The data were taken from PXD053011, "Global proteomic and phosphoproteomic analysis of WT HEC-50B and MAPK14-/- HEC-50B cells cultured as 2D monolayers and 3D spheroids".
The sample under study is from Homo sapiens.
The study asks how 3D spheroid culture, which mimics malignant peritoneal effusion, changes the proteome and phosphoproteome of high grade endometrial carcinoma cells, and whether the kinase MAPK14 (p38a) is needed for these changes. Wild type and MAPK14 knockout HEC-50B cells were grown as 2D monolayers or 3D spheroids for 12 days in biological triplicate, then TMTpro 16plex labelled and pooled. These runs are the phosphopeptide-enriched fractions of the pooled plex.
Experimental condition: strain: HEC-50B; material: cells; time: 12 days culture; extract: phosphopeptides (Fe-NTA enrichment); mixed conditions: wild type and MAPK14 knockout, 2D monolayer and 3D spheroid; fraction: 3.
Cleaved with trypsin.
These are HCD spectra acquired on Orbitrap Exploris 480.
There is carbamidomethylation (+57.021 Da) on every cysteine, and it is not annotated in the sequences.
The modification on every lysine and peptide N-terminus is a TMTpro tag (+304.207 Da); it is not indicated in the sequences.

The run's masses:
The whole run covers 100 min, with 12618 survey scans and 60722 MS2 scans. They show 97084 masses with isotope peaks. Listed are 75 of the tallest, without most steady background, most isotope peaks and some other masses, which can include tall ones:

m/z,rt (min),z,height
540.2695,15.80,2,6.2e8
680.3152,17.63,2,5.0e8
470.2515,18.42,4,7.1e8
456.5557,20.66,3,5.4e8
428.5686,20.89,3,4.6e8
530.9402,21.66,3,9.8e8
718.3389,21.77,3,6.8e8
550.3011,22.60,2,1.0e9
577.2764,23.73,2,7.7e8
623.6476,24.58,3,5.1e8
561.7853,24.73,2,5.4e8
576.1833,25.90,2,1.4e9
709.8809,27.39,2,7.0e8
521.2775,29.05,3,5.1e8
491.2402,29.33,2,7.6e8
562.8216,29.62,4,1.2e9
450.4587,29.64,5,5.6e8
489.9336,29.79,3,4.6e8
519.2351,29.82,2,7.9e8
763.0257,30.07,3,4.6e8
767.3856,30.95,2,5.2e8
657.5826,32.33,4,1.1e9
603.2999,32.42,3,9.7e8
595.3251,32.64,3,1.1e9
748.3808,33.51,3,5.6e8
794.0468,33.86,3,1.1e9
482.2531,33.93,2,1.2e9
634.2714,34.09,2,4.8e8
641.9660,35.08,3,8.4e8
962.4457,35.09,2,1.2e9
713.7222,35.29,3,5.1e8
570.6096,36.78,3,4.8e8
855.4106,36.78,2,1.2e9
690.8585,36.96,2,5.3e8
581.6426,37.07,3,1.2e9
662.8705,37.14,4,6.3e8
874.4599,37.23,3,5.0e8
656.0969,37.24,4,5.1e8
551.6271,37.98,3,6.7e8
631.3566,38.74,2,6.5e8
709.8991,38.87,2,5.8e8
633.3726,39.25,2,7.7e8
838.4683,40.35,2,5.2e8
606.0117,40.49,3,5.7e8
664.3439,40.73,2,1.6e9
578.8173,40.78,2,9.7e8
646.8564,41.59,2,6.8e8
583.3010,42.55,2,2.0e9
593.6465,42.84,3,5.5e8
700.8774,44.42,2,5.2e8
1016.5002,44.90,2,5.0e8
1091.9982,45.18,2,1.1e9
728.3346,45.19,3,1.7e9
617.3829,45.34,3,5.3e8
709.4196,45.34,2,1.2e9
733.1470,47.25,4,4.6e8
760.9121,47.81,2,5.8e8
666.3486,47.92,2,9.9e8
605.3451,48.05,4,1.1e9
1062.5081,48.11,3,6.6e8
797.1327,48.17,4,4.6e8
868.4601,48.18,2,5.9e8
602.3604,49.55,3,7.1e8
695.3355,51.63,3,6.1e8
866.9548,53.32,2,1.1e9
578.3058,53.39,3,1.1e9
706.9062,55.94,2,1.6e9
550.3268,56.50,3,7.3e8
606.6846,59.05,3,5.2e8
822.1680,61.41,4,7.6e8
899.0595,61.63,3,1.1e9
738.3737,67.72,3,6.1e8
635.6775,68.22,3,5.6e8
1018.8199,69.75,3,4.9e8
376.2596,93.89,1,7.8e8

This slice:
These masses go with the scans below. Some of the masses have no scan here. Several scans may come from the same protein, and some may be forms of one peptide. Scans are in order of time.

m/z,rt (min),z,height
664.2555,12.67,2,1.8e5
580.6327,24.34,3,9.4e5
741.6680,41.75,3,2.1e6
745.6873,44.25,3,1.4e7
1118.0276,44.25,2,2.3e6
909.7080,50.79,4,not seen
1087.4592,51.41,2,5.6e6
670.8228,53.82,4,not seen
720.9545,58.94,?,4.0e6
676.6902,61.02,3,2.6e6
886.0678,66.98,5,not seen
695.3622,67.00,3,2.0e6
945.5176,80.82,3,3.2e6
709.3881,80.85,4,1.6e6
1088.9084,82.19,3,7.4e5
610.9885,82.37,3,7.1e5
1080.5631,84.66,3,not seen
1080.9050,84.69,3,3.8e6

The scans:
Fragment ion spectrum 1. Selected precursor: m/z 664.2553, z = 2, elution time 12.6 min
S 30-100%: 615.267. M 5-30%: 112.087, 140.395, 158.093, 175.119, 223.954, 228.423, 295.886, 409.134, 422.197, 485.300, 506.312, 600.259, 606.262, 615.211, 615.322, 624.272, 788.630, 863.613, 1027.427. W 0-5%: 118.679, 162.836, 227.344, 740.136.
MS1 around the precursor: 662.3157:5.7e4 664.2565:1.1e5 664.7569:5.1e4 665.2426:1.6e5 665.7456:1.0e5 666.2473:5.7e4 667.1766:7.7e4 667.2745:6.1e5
Interpreted peaks: -
Proposed peptide: none found

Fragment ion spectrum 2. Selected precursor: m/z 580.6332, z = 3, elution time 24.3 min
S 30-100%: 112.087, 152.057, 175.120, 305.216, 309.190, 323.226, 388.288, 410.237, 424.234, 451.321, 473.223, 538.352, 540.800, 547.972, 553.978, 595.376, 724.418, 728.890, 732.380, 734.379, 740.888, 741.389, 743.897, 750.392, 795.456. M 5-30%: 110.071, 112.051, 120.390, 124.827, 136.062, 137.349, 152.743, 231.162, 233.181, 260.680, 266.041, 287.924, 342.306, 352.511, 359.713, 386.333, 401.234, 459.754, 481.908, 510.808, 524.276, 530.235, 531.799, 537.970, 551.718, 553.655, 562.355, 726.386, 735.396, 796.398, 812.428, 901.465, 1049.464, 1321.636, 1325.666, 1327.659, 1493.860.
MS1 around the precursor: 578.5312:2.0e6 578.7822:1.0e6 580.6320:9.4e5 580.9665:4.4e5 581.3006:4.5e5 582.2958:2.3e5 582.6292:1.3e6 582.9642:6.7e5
Interpreted peaks: y1 at 451.321, y2 at 538.352, y3 at 595.376, y4 at 724.418, y5 at 795.456, b1++ at 231.162, b5++ at 473.223, b3-H3PO4++ at 309.190, b4-H3PO4++ at 359.713, b5-H3PO4++ at 424.234, b6-H3PO4++ at 459.754, b7-H3PO4++ at 524.276, p-H3PO4+++ at 547.972, imm(R-NH3) at 112.087, tag ion at 305.216
Proposed peptide: RSS(+79.97)TEAEGSK
Estimated confidence: more likely than not, 80%
Other possibilities: RS(+79.97)STEAEGSK (less likely, 20%)
These differ only in where the modification sits.

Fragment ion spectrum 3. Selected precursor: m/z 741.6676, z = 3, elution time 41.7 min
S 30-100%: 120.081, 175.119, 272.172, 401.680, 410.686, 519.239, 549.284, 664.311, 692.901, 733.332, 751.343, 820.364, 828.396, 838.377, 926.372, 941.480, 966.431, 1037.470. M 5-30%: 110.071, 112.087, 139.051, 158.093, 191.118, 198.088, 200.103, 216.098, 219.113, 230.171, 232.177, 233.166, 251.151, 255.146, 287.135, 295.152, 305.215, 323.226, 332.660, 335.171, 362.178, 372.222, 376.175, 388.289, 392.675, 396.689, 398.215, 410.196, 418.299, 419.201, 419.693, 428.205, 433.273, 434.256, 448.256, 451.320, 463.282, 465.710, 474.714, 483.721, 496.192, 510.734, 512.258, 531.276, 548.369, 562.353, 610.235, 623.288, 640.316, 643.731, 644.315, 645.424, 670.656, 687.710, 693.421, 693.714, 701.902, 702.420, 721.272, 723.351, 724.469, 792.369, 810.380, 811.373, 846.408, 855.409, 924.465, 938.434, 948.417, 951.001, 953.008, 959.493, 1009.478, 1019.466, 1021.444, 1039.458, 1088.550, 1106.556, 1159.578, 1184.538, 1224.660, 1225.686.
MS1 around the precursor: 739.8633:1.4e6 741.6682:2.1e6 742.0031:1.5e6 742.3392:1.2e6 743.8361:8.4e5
Interpreted peaks: y1 at 175.119, y2 at 272.172, y4 at 496.192, y5 at 610.235, y8 at 926.372, y9 at 1039.458, b1 at 434.256, b2 at 549.284, b3 at 664.311, b4 at 751.343, b5 at 838.377, b6 at 966.431, b7 at 1037.470, b8 at 1184.538, y1-NH3 at 158.093, y2-NH3 at 255.146, y4-H3PO4 at 398.215, y5-H3PO4 at 512.258, y6-H3PO4 at 640.316, y6-NH3 at 721.272, y8-H3PO4 at 828.396, y9-H3PO4 at 941.480, y9-H2O at 1021.444, y10-H3PO4 at 1088.550, y11-H3PO4 at 1159.578, b2-H2O at 531.276, b4-H2O at 733.332, b5-H2O at 820.364, b6-H2O at 948.417, b7-H2O at 1019.466, a4 at 723.351, a5 at 810.380, a6 at 938.434, a7 at 1009.478, int AF-CO at 191.118, int SQ-H2O at 198.088, int QA at 200.103, int SQ at 216.098, int AF at 219.113, int SQA at 287.135, imm(R-NH3) at 112.087, imm(F) at 120.081, tag ion at 305.215
Proposed peptide: EDDSSQAFISTQNGS(+79.97)PR
Estimated confidence: almost certain, 99%

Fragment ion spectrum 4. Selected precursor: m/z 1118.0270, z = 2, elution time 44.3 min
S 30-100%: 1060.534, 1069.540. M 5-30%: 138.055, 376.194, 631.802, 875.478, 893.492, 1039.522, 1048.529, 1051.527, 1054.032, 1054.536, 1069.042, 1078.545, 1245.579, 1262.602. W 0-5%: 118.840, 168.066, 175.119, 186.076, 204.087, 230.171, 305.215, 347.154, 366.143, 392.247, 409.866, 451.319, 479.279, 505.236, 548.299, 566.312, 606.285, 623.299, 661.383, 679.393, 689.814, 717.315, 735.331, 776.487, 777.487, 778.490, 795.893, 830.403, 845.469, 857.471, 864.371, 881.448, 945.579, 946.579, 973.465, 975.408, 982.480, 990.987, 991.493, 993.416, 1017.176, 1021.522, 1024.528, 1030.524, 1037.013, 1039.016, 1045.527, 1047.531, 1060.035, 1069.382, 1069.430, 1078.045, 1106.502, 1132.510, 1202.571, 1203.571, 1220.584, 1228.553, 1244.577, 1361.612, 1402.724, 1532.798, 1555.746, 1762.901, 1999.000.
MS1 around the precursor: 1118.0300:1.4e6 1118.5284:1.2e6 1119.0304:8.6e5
Interpreted peaks: y1 at 175.119, y4 at 376.194, y5 at 505.236, y6 at 606.285, y7 at 735.331, y8 at 864.371, y9 at 993.416, y11 at 1262.602, y11++ at 631.802, b1 at 392.247, b2 at 479.279, b6 at 973.465, y7-H2O at 717.315, y9-H2O at 975.408, y11-H2O at 1244.577, y11-NH3 at 1245.579, y11-NH3++ at 623.299, b3-H3PO4 at 548.299, b4-H3PO4 at 661.383, b6-H3PO4 at 875.478, b13-H3PO4++ at 881.448, p-H3PO4++ at 1069.042, tag ion at 305.215
Proposed peptide: SSS(+79.97)LVDIREEETEGGSR
Estimated confidence: highly likely, 95%

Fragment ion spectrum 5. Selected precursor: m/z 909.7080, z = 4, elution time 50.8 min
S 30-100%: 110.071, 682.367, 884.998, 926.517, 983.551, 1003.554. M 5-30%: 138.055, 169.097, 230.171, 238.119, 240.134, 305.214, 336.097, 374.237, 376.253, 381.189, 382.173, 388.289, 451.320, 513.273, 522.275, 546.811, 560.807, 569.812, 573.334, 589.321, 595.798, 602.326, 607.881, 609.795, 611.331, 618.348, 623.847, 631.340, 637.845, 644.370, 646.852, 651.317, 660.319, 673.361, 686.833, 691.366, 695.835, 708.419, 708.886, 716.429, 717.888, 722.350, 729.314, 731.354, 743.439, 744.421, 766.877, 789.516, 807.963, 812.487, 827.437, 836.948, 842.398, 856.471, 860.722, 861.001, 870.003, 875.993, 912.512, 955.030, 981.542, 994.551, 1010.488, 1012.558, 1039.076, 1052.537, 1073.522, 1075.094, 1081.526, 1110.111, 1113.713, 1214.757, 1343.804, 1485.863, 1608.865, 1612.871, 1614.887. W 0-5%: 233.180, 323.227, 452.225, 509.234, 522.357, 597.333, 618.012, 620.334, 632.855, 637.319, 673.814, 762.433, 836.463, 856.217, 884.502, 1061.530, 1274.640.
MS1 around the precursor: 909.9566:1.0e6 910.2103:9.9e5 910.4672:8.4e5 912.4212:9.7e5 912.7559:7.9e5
Interpreted peaks: y1 at 451.320, y2 at 522.357, y5 at 789.516, y8 at 1113.713, y9 at 1214.757, y9++ at 607.881, y10 at 1343.804, y12 at 1485.863, y12++ at 743.439, y13++ at 807.963, y14++ at 836.463, y15++ at 884.998, y18++ at 1052.537, b4 at 729.314, b5 at 842.398, b7 at 1010.488, b8 at 1081.526, b9++ at 609.795, b10++ at 660.319, b11++ at 695.835, b12++ at 731.354, b13++ at 766.877, y15-H2O++ at 875.993, y16-H3PO4++ at 926.517, y17-H3PO4++ at 955.030, y18-H3PO4++ at 1003.554, y19-H3PO4++ at 1039.076, y21-H3PO4++ at 1110.111, b4-H3PO4 at 631.340, b5-H3PO4 at 744.421, b7-H3PO4 at 912.512, b8-H3PO4 at 983.551, b9-H3PO4++ at 560.807, b10-H3PO4++ at 611.331, b10-H2O++ at 651.317, b11-H3PO4++ at 646.852, b11-H2O++ at 686.833, b12-H3PO4++ at 682.367, b12-H2O++ at 722.350, b13-H3PO4++ at 717.888, int PA at 169.097, int PAA at 240.134, int PGT(+79.97) at 336.097, int AAHT at 381.189, imm(H) at 110.071, tag ion at 305.214
Proposed peptide: S(+79.97)AGELPAAHTAAAPGT(+79.97)PGEAAETPARPGLAK
Estimated confidence: almost certain, 99%

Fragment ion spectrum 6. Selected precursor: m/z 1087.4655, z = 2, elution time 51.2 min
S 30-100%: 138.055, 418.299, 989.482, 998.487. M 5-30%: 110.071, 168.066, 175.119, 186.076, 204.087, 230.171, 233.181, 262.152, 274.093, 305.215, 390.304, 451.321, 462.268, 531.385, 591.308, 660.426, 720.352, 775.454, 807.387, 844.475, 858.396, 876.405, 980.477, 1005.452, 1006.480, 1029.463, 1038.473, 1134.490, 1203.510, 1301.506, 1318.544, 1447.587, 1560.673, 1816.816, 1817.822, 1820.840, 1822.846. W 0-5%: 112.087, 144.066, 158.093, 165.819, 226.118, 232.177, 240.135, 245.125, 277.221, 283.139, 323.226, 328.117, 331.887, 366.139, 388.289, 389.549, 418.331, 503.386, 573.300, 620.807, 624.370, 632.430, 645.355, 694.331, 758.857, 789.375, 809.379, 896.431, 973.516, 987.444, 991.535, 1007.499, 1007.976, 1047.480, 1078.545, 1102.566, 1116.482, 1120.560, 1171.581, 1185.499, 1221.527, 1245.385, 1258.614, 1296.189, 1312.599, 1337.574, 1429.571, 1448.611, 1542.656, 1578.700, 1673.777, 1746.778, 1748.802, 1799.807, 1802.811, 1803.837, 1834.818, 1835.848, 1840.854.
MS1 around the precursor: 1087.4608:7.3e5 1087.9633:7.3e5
Interpreted peaks: y1 at 175.119, y2 at 262.152, y4 at 462.268, y5 at 591.308, y6 at 720.352, y7 at 807.387, b1 at 418.299, b2 at 531.385, b3 at 660.426, b4 at 775.454, y1-NH3 at 158.093, y2-NH3 at 245.125, y5-H2O at 573.300, y7-H2O at 789.375, y8-H3PO4 at 876.405, y9-H3PO4 at 1005.452, y10-H3PO4 at 1134.490, b5-H3PO4 at 844.475, b6-H3PO4 at 973.516, b7-H3PO4 at 1102.566, a1 at 390.304, a2 at 503.386, a3 at 632.430, p-H3PO4++ at 1038.473, imm(R-NH3) at 112.087, tag ion at 305.215
Proposed peptide: LLEDS(+79.97)EES(+79.97)SEETVSR
Estimated confidence: highly likely, 85%
Other possibilities: LLEDS(+79.97)EESS(+79.97)EETVSR (less likely, 15%)
These differ only in where the modification sits.

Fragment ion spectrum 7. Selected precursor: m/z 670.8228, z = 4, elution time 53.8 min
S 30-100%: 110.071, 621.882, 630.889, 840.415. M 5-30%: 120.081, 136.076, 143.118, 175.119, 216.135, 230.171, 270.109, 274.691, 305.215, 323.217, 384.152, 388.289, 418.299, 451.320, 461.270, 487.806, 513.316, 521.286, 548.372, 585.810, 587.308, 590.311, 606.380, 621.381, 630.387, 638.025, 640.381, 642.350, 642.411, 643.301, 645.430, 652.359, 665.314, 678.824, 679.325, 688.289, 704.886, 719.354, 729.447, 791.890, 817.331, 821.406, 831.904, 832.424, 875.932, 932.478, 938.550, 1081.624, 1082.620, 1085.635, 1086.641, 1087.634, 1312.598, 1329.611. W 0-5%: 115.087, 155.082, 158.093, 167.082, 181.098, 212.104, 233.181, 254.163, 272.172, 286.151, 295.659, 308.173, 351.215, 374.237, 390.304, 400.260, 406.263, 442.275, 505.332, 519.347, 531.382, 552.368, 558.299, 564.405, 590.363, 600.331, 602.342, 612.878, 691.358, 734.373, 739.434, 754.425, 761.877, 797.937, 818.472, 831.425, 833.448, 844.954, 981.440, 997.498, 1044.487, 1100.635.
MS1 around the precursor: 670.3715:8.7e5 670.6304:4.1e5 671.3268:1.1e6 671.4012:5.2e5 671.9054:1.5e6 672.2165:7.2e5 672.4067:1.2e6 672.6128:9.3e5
Interpreted peaks: y1 at 175.119, y4 at 587.308, y5 at 734.373, y6 at 821.406, y7 at 981.440, y11 at 1329.611, y11++ at 665.314, y13++ at 791.890, y14++ at 840.415, y15++ at 875.932, y16++ at 932.478, b3 at 688.289, b4 at 817.331, y1-NH3 at 158.093, y11-NH3 at 1312.598, y14-NH3++ at 831.904, b2-H3PO4 at 461.270, b3-H3PO4 at 590.311, b4-H3PO4 at 719.354, int PPR at 351.215, int PPRPPG at 602.342, imm(H) at 110.071, imm(F) at 120.081, tag ion at 305.215
Proposed peptide: S(+79.97)SEELAPPRPPGPCSFQHFR
Estimated confidence: about even, 60%
Other possibilities: SS(+79.97)EELAPPRPPGPCSFQHFR (about even, 40%)
These differ only in where the modification sits.

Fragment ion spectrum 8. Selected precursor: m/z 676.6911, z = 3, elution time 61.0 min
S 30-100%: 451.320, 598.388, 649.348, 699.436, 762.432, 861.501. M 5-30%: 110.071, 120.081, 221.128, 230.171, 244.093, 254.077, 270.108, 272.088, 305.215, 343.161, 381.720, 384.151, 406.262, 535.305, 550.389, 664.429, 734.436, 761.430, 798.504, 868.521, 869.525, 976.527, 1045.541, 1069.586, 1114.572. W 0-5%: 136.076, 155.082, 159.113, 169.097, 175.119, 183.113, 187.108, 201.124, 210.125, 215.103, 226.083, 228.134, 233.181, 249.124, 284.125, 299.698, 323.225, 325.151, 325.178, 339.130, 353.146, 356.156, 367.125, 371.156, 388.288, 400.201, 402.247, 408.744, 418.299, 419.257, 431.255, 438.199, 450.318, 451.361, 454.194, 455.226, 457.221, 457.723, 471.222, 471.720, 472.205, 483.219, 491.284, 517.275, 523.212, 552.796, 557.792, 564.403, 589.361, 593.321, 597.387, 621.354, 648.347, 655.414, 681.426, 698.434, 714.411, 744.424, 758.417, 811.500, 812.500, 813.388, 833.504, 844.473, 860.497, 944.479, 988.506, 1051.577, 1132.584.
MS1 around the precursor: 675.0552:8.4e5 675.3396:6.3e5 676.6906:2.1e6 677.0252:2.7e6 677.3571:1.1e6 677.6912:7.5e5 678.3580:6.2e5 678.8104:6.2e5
Interpreted peaks: y1 at 451.320, y2 at 598.388, y2++ at 299.698, y3 at 699.436, y4 at 798.504, b1 at 406.262, b2 at 535.305, b3 at 649.348, b4 at 762.432, b5 at 861.501, b6 at 976.527, y3-H2O at 681.426, y7-H3PO4 at 1069.586, b4-H2O at 744.424, b5-NH3 at 844.473, b7-H3PO4 at 1045.541, b8-H3PO4 at 1132.584, a3 at 621.354, a4 at 734.436, a5 at 833.504, int SV-CO at 159.113, int SV-H2O at 169.097, int VT-H2O at 183.113, int SV at 187.108, int VT at 201.124, int VD at 215.103, int TF-CO at 221.128, int EN-H2O at 226.083, int NL at 228.134, int EN at 244.093, int TF at 249.124, imm(F) at 120.081, tag ion at 305.215
Proposed peptide: TENLVDS(+79.97)SVTFK
Estimated confidence: more likely than not, 80%
Other possibilities: TENLVDSS(+79.97)VTFK (less likely, 20%)
These differ only in where the modification sits.

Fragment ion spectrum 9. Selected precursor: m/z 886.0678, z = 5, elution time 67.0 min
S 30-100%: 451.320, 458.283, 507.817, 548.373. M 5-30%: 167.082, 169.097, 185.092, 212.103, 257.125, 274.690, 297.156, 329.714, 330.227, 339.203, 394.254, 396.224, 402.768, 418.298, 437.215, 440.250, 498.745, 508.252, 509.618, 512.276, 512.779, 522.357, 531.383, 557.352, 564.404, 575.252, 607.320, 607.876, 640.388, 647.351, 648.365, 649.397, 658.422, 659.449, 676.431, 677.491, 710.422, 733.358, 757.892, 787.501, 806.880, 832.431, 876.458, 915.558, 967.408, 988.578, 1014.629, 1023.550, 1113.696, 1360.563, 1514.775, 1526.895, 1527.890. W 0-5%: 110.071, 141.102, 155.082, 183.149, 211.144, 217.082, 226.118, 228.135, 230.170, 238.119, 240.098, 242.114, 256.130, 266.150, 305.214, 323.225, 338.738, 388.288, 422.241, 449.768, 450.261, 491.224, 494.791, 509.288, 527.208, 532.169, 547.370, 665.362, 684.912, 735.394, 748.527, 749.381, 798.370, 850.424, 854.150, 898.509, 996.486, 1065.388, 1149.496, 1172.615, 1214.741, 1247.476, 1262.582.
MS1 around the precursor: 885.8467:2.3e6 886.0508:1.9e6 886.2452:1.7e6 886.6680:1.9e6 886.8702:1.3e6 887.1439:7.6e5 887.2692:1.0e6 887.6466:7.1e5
Interpreted peaks: -
Proposed peptide: unassigned

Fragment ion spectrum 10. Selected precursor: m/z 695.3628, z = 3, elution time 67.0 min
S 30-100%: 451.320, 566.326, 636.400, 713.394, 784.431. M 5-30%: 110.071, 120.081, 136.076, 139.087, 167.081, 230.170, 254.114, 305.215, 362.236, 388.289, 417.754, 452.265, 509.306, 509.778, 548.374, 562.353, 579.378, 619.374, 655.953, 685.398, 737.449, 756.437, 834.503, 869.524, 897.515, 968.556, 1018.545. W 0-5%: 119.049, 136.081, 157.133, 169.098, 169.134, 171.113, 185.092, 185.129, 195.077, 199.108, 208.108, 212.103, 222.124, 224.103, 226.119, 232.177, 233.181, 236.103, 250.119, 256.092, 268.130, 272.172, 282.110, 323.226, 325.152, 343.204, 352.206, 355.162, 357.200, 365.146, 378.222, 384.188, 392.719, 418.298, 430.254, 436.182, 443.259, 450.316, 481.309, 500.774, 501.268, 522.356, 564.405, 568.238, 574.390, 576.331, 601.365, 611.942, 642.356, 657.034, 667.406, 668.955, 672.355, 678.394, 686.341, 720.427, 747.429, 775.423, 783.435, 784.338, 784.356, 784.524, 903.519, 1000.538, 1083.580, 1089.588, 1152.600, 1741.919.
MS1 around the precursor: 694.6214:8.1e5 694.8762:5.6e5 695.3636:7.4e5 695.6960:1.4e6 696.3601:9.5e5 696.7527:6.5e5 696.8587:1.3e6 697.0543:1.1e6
Interpreted peaks: y1 at 451.320, y2 at 579.378, y3 at 636.400, y4 at 737.449, y5 at 834.503, y5++ at 417.754, y10++ at 686.341, b1 at 362.236, b2 at 509.306, b3 at 566.326, b4 at 713.394, b5 at 784.431, b6 at 897.515, b7 at 968.556, b8 at 1083.580, y2-NH3 at 562.353, y3-NH3 at 619.374, y4-NH3 at 720.427, y6-H3PO4 at 903.519, y6-H3PO4++ at 452.265, y7-H3PO4 at 1018.545, y7-H3PO4++ at 509.778, y8-H3PO4 at 1089.588, b9-H3PO4 at 1152.600, a2 at 481.309, a4 at 685.398, a5 at 756.437, a6 at 869.524, int AI-CO at 157.133, int PT-CO at 171.113, int AI at 185.129, int PT at 199.108, int PTGQ at 384.188, imm(F) at 120.081, tag ion at 305.215
Proposed peptide: GFGFAIADS(+79.97)PTGQK
Estimated confidence: almost certain, 99%

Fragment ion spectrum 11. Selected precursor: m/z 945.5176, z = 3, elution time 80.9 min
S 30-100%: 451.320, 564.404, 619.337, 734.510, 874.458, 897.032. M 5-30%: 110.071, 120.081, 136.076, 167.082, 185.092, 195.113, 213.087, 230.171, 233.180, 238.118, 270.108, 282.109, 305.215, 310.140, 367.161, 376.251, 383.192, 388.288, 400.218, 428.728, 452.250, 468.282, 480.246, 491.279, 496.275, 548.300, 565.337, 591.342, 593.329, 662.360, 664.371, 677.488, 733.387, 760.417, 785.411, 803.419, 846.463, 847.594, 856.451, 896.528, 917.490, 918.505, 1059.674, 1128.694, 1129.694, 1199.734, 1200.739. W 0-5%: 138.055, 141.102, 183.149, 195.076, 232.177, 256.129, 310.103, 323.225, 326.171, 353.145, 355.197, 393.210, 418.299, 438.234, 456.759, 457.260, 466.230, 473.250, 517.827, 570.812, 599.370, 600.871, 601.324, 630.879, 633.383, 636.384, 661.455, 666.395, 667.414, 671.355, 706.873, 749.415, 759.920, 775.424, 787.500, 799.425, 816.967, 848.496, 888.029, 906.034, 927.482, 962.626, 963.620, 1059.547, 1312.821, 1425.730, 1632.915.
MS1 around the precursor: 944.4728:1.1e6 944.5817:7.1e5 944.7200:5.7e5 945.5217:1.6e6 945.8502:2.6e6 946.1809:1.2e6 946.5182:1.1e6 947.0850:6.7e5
Interpreted peaks: y1 at 451.320, y2 at 564.404, y3 at 677.488, y4 at 734.510, y5 at 847.594, y6 at 962.626, y7 at 1059.674, b1 at 376.251, b2 at 491.279, b3 at 548.300, b4 at 619.337, b6 at 803.419, b7 at 874.458, y8-H3PO4 at 1128.694, y9-H3PO4 at 1199.734, y10-H3PO4 at 1312.821, y15-H3PO4++ at 896.528, b4-H2O at 601.324, b6-H2O at 785.411, b7-H2O at 856.451, b8-H2O at 927.482, a4 at 591.342, a6 at 775.424, a7 at 846.463, int PS-H2O at 167.082, int PS at 185.092, int PP at 195.113, int PD at 213.087, int APS-H2O at 238.118, int APS at 256.129, int PDG at 270.108, int PPD at 310.140, int PDL at 326.171, int PPDG at 367.161, int PDGL at 383.192, int PPDGL at 480.246, int PDGLL at 496.275, int PPDGLL at 593.329, tag ion at 305.215, y8-H3PO4 13C at 1129.694, y9-H3PO4 13C at 1200.739
Proposed peptide: ADGAPSAAPPDGLLAS(+79.97)PDLGLLK
Estimated confidence: highly likely, 90%

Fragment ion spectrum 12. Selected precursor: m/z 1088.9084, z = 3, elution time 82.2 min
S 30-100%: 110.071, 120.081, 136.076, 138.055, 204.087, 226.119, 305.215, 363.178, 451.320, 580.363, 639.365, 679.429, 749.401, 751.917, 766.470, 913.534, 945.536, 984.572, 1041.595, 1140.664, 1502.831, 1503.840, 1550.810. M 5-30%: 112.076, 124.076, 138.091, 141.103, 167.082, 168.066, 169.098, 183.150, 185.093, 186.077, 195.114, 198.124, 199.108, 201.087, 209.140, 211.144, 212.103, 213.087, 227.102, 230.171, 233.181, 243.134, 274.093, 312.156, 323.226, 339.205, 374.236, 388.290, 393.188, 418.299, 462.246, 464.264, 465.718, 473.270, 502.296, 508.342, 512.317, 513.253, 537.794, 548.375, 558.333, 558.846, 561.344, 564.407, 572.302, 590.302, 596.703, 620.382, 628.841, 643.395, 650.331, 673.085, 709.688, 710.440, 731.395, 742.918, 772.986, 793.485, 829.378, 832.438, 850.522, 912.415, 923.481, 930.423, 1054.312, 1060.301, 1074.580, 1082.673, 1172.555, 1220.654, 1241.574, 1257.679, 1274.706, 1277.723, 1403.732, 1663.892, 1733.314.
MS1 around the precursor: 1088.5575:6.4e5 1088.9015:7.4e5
Interpreted peaks: y1 at 451.320, y2 at 580.363, y3 at 679.429, y4 at 766.470, y5 at 913.534, y6 at 984.572, y7 at 1041.595, y8 at 1140.664, y9 at 1277.723, y9++ at 639.365, y11 at 1502.831, y11++ at 751.917, b4 at 829.378, b5 at 930.423, b7 at 1172.555, y11-H2O++ at 742.918, b2-H3PO4 at 502.296, b4-H3PO4 at 731.395, b5-H2O at 912.415, b6-H3PO4 at 945.536, b7-H3PO4 at 1074.580, b8-H2O at 1241.574, b9-H3PO4 at 1274.706, b10-H3PO4 at 1403.732, b11-H3PO4 at 1550.810, b12-H3PO4 at 1663.892, int IP-CO at 183.150, int PQ-CO at 198.124, int IP at 211.144, int PQ at 226.119, int LE at 243.134, int IPQ at 339.205, int PQH at 363.178, int PQHV at 462.246, int PQHVGA at 590.302, imm(H) at 110.071, imm(F) at 120.081, tag ion at 305.215, y11 13C at 1503.840
Proposed peptide: S(+79.97)QTQTLESLEFIPQHVGAFSVEK isolated at M+1
Estimated confidence: highly likely, 85%

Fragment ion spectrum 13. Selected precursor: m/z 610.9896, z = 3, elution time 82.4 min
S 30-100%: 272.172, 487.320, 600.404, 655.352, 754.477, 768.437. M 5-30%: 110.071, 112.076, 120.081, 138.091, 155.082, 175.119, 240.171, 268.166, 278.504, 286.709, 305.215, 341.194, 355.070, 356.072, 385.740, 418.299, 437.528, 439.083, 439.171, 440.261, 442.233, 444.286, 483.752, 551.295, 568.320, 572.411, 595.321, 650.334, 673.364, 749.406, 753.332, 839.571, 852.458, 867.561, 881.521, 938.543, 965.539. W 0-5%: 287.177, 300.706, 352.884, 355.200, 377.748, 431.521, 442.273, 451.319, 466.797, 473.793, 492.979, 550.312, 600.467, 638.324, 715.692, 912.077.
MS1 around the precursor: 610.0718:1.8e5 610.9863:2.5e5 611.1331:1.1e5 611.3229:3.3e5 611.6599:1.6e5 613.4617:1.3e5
Interpreted peaks: y1 at 175.119, y2 at 272.172, y3 at 439.171, y6 at 753.332, b1 at 418.299, b5 at 852.458, b6 at 965.539, y3-H3PO4 at 341.194, y4-H3PO4 at 440.261, y5-H3PO4 at 568.320, y6-H3PO4 at 655.352, y7-H3PO4 at 768.437, y8-H3PO4 at 881.521, y9-H3PO4 at 938.543, b2-H3PO4 at 487.320, b3-H3PO4 at 600.404, b5-H3PO4 at 754.477, b6-H3PO4 at 867.561, int PG at 155.082, int LPG at 268.166, tag ion at 305.215
Proposed peptide: LS(+79.97)LPGLLSQVS(+79.97)PR
Estimated confidence: almost certain, 99%

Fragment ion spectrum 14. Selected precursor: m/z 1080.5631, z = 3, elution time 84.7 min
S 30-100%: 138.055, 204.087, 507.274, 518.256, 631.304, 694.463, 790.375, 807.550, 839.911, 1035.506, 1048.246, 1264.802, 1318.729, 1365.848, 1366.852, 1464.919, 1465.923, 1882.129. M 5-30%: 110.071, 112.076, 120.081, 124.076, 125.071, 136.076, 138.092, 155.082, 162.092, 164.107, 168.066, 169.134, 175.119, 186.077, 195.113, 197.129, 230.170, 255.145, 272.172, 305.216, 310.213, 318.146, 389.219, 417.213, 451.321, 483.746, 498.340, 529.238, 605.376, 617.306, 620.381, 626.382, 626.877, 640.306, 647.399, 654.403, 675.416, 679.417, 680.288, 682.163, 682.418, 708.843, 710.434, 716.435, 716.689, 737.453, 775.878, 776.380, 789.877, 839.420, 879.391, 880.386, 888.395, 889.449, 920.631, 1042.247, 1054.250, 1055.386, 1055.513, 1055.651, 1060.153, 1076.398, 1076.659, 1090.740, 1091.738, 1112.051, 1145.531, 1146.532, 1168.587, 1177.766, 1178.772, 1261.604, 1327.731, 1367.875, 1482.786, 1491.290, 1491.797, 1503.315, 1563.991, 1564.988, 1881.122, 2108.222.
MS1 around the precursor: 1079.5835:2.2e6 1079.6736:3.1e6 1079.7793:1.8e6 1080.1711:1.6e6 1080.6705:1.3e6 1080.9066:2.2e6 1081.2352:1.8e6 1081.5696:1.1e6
Interpreted peaks: y1 at 175.119, y2 at 272.172, y4 at 498.340, y6 at 694.463, y7 at 807.550, y8 at 920.631, y10 at 1090.740, y11 at 1177.766, y12 at 1264.802, y13 at 1365.848, y14 at 1464.919, y15 at 1563.991, y18 at 1881.122, b2 at 507.274, b6++ at 483.746, b9++ at 680.288, b13++ at 888.395, y2-NH3 at 255.145, b7-H3PO4 at 1035.506, b7-H3PO4++ at 518.256, b9-H3PO4 at 1261.604, b9-H3PO4++ at 631.304, b12-H3PO4++ at 789.877, b13-H2O++ at 879.391, int LPV at 310.213, int PGY at 318.146, int PGYV at 417.213, imm(Y) at 136.076, tag ion at 305.216, b12-H3PO4++ 13C at 790.375, y10 13C at 1091.738, y11 13C at 1178.772, y13 13C at 1366.852, y14 13C at 1465.923, y15 13C at 1564.988
Proposed peptide: SDSRSES(+79.97)PEPGYVVTSSGLLLPVLLPR
Estimated confidence: highly likely, 90%

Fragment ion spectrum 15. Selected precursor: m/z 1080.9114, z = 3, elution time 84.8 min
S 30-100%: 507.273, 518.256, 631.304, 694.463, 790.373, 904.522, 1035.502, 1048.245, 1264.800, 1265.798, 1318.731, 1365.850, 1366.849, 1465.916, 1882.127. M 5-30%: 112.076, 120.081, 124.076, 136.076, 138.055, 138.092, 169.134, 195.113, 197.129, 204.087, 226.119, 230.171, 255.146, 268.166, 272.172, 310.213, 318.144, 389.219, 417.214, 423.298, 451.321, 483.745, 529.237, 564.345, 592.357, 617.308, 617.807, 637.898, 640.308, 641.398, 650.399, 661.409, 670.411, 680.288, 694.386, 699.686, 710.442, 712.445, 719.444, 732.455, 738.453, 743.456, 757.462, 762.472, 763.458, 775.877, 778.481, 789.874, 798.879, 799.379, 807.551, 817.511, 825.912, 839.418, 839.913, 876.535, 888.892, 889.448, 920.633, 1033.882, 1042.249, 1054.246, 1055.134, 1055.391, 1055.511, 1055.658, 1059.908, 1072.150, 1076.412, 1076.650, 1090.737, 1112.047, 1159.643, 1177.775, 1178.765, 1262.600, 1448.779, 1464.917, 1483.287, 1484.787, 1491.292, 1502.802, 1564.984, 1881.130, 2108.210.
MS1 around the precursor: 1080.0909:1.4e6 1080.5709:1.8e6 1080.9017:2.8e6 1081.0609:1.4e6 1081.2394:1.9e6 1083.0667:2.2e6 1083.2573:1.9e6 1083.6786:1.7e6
Interpreted peaks: y2 at 272.172, y6 at 694.463, y7 at 807.551, y8 at 920.633, y10 at 1090.737, y11 at 1177.775, y12 at 1264.800, y13 at 1365.850, y14 at 1464.917, y18 at 1881.130, b2 at 507.273, b6++ at 483.745, b9++ at 680.288, y2-NH3 at 255.146, b7-H3PO4 at 1035.502, b7-H3PO4++ at 518.256, b9-H3PO4++ at 631.304, b12-H3PO4++ at 789.874, int LPV at 310.213, int PGY at 318.144, int PGYV at 417.214, int LLPV at 423.298, imm(Y) at 136.076, b12-H3PO4++ 13C at 790.373, y12 13C at 1265.798, y13 13C at 1366.849, y14 13C at 1465.916, y18 13C at 1882.127
Proposed peptide: SDSRSES(+79.97)PEPGYVVTSSGLLLPVLLPR isolated at M+1
Estimated confidence: highly likely, 90%

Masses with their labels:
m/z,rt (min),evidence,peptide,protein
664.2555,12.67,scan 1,unknown,-
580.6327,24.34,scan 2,RSS(+79.97)TEAEGSK (site uncertain),ALS2
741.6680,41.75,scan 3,EDDSSQAFISTQNGS(+79.97)PR,MAGI3
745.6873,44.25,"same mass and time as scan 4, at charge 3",SSS(+79.97)LVDIREEETEGGSR,ALS2
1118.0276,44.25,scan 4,SSS(+79.97)LVDIREEETEGGSR,ALS2
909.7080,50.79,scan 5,S(+79.97)AGELPAAHTAAAPGT(+79.97)PGEAAETPARPGLAK,SH2B3
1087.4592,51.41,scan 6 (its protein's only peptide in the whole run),LLEDS(+79.97)EES(+79.97)SEETVSR (site uncertain),DHX16 (rests on one peptide)
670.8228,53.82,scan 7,S(+79.97)SEELAPPRPPGPCSFQHFR (site uncertain),SH2B3
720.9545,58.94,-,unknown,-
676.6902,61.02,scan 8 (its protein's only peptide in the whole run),TENLVDS(+79.97)SVTFK (site uncertain),VAMP7 (rests on one peptide)
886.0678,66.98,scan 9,unknown,-
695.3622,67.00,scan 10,GFGFAIADS(+79.97)PTGQK,MAGI3
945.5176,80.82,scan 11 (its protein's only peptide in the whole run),ADGAPSAAPPDGLLAS(+79.97)PDLGLLK,JUND (rests on one peptide)
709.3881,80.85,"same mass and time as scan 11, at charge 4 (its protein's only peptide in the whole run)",ADGAPSAAPPDGLLAS(+79.97)PDLGLLK,JUND (rests on one peptide)
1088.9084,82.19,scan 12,S(+79.97)QTQTLESLEFIPQHVGAFSVEK isolated at M+1,ALS2
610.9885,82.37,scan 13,LS(+79.97)LPGLLSQVS(+79.97)PR,ALS2
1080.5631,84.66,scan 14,SDSRSES(+79.97)PEPGYVVTSSGLLLPVLLPR,ALS2
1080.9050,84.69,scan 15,SDSRSES(+79.97)PEPGYVVTSSGLLLPVLLPR isolated at M+1,ALS2

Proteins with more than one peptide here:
- Scans 2, 4, 12, 13, 14 and 15: 5 peptides of Alsin (ALS2, Q96Q42). These scans cover residues 6-15, 464-480, 482-494, 1342-1364 and 1458-1484 of its 1657 residues.
- Scans 3 and 10: 2 peptides of Membrane-associated guanylate kinase, WW and PDZ domain-containing protein 3 (MAGI3, Q5TCQ9). These scans cover residues 587-600 and 818-834 of its 1481 residues.
- Scans 5 and 7: 2 peptides of SH2B adapter protein 3 (SH2B3, Q9UQQ2). These scans cover residues 120-139 and 150-180 of its 575 residues.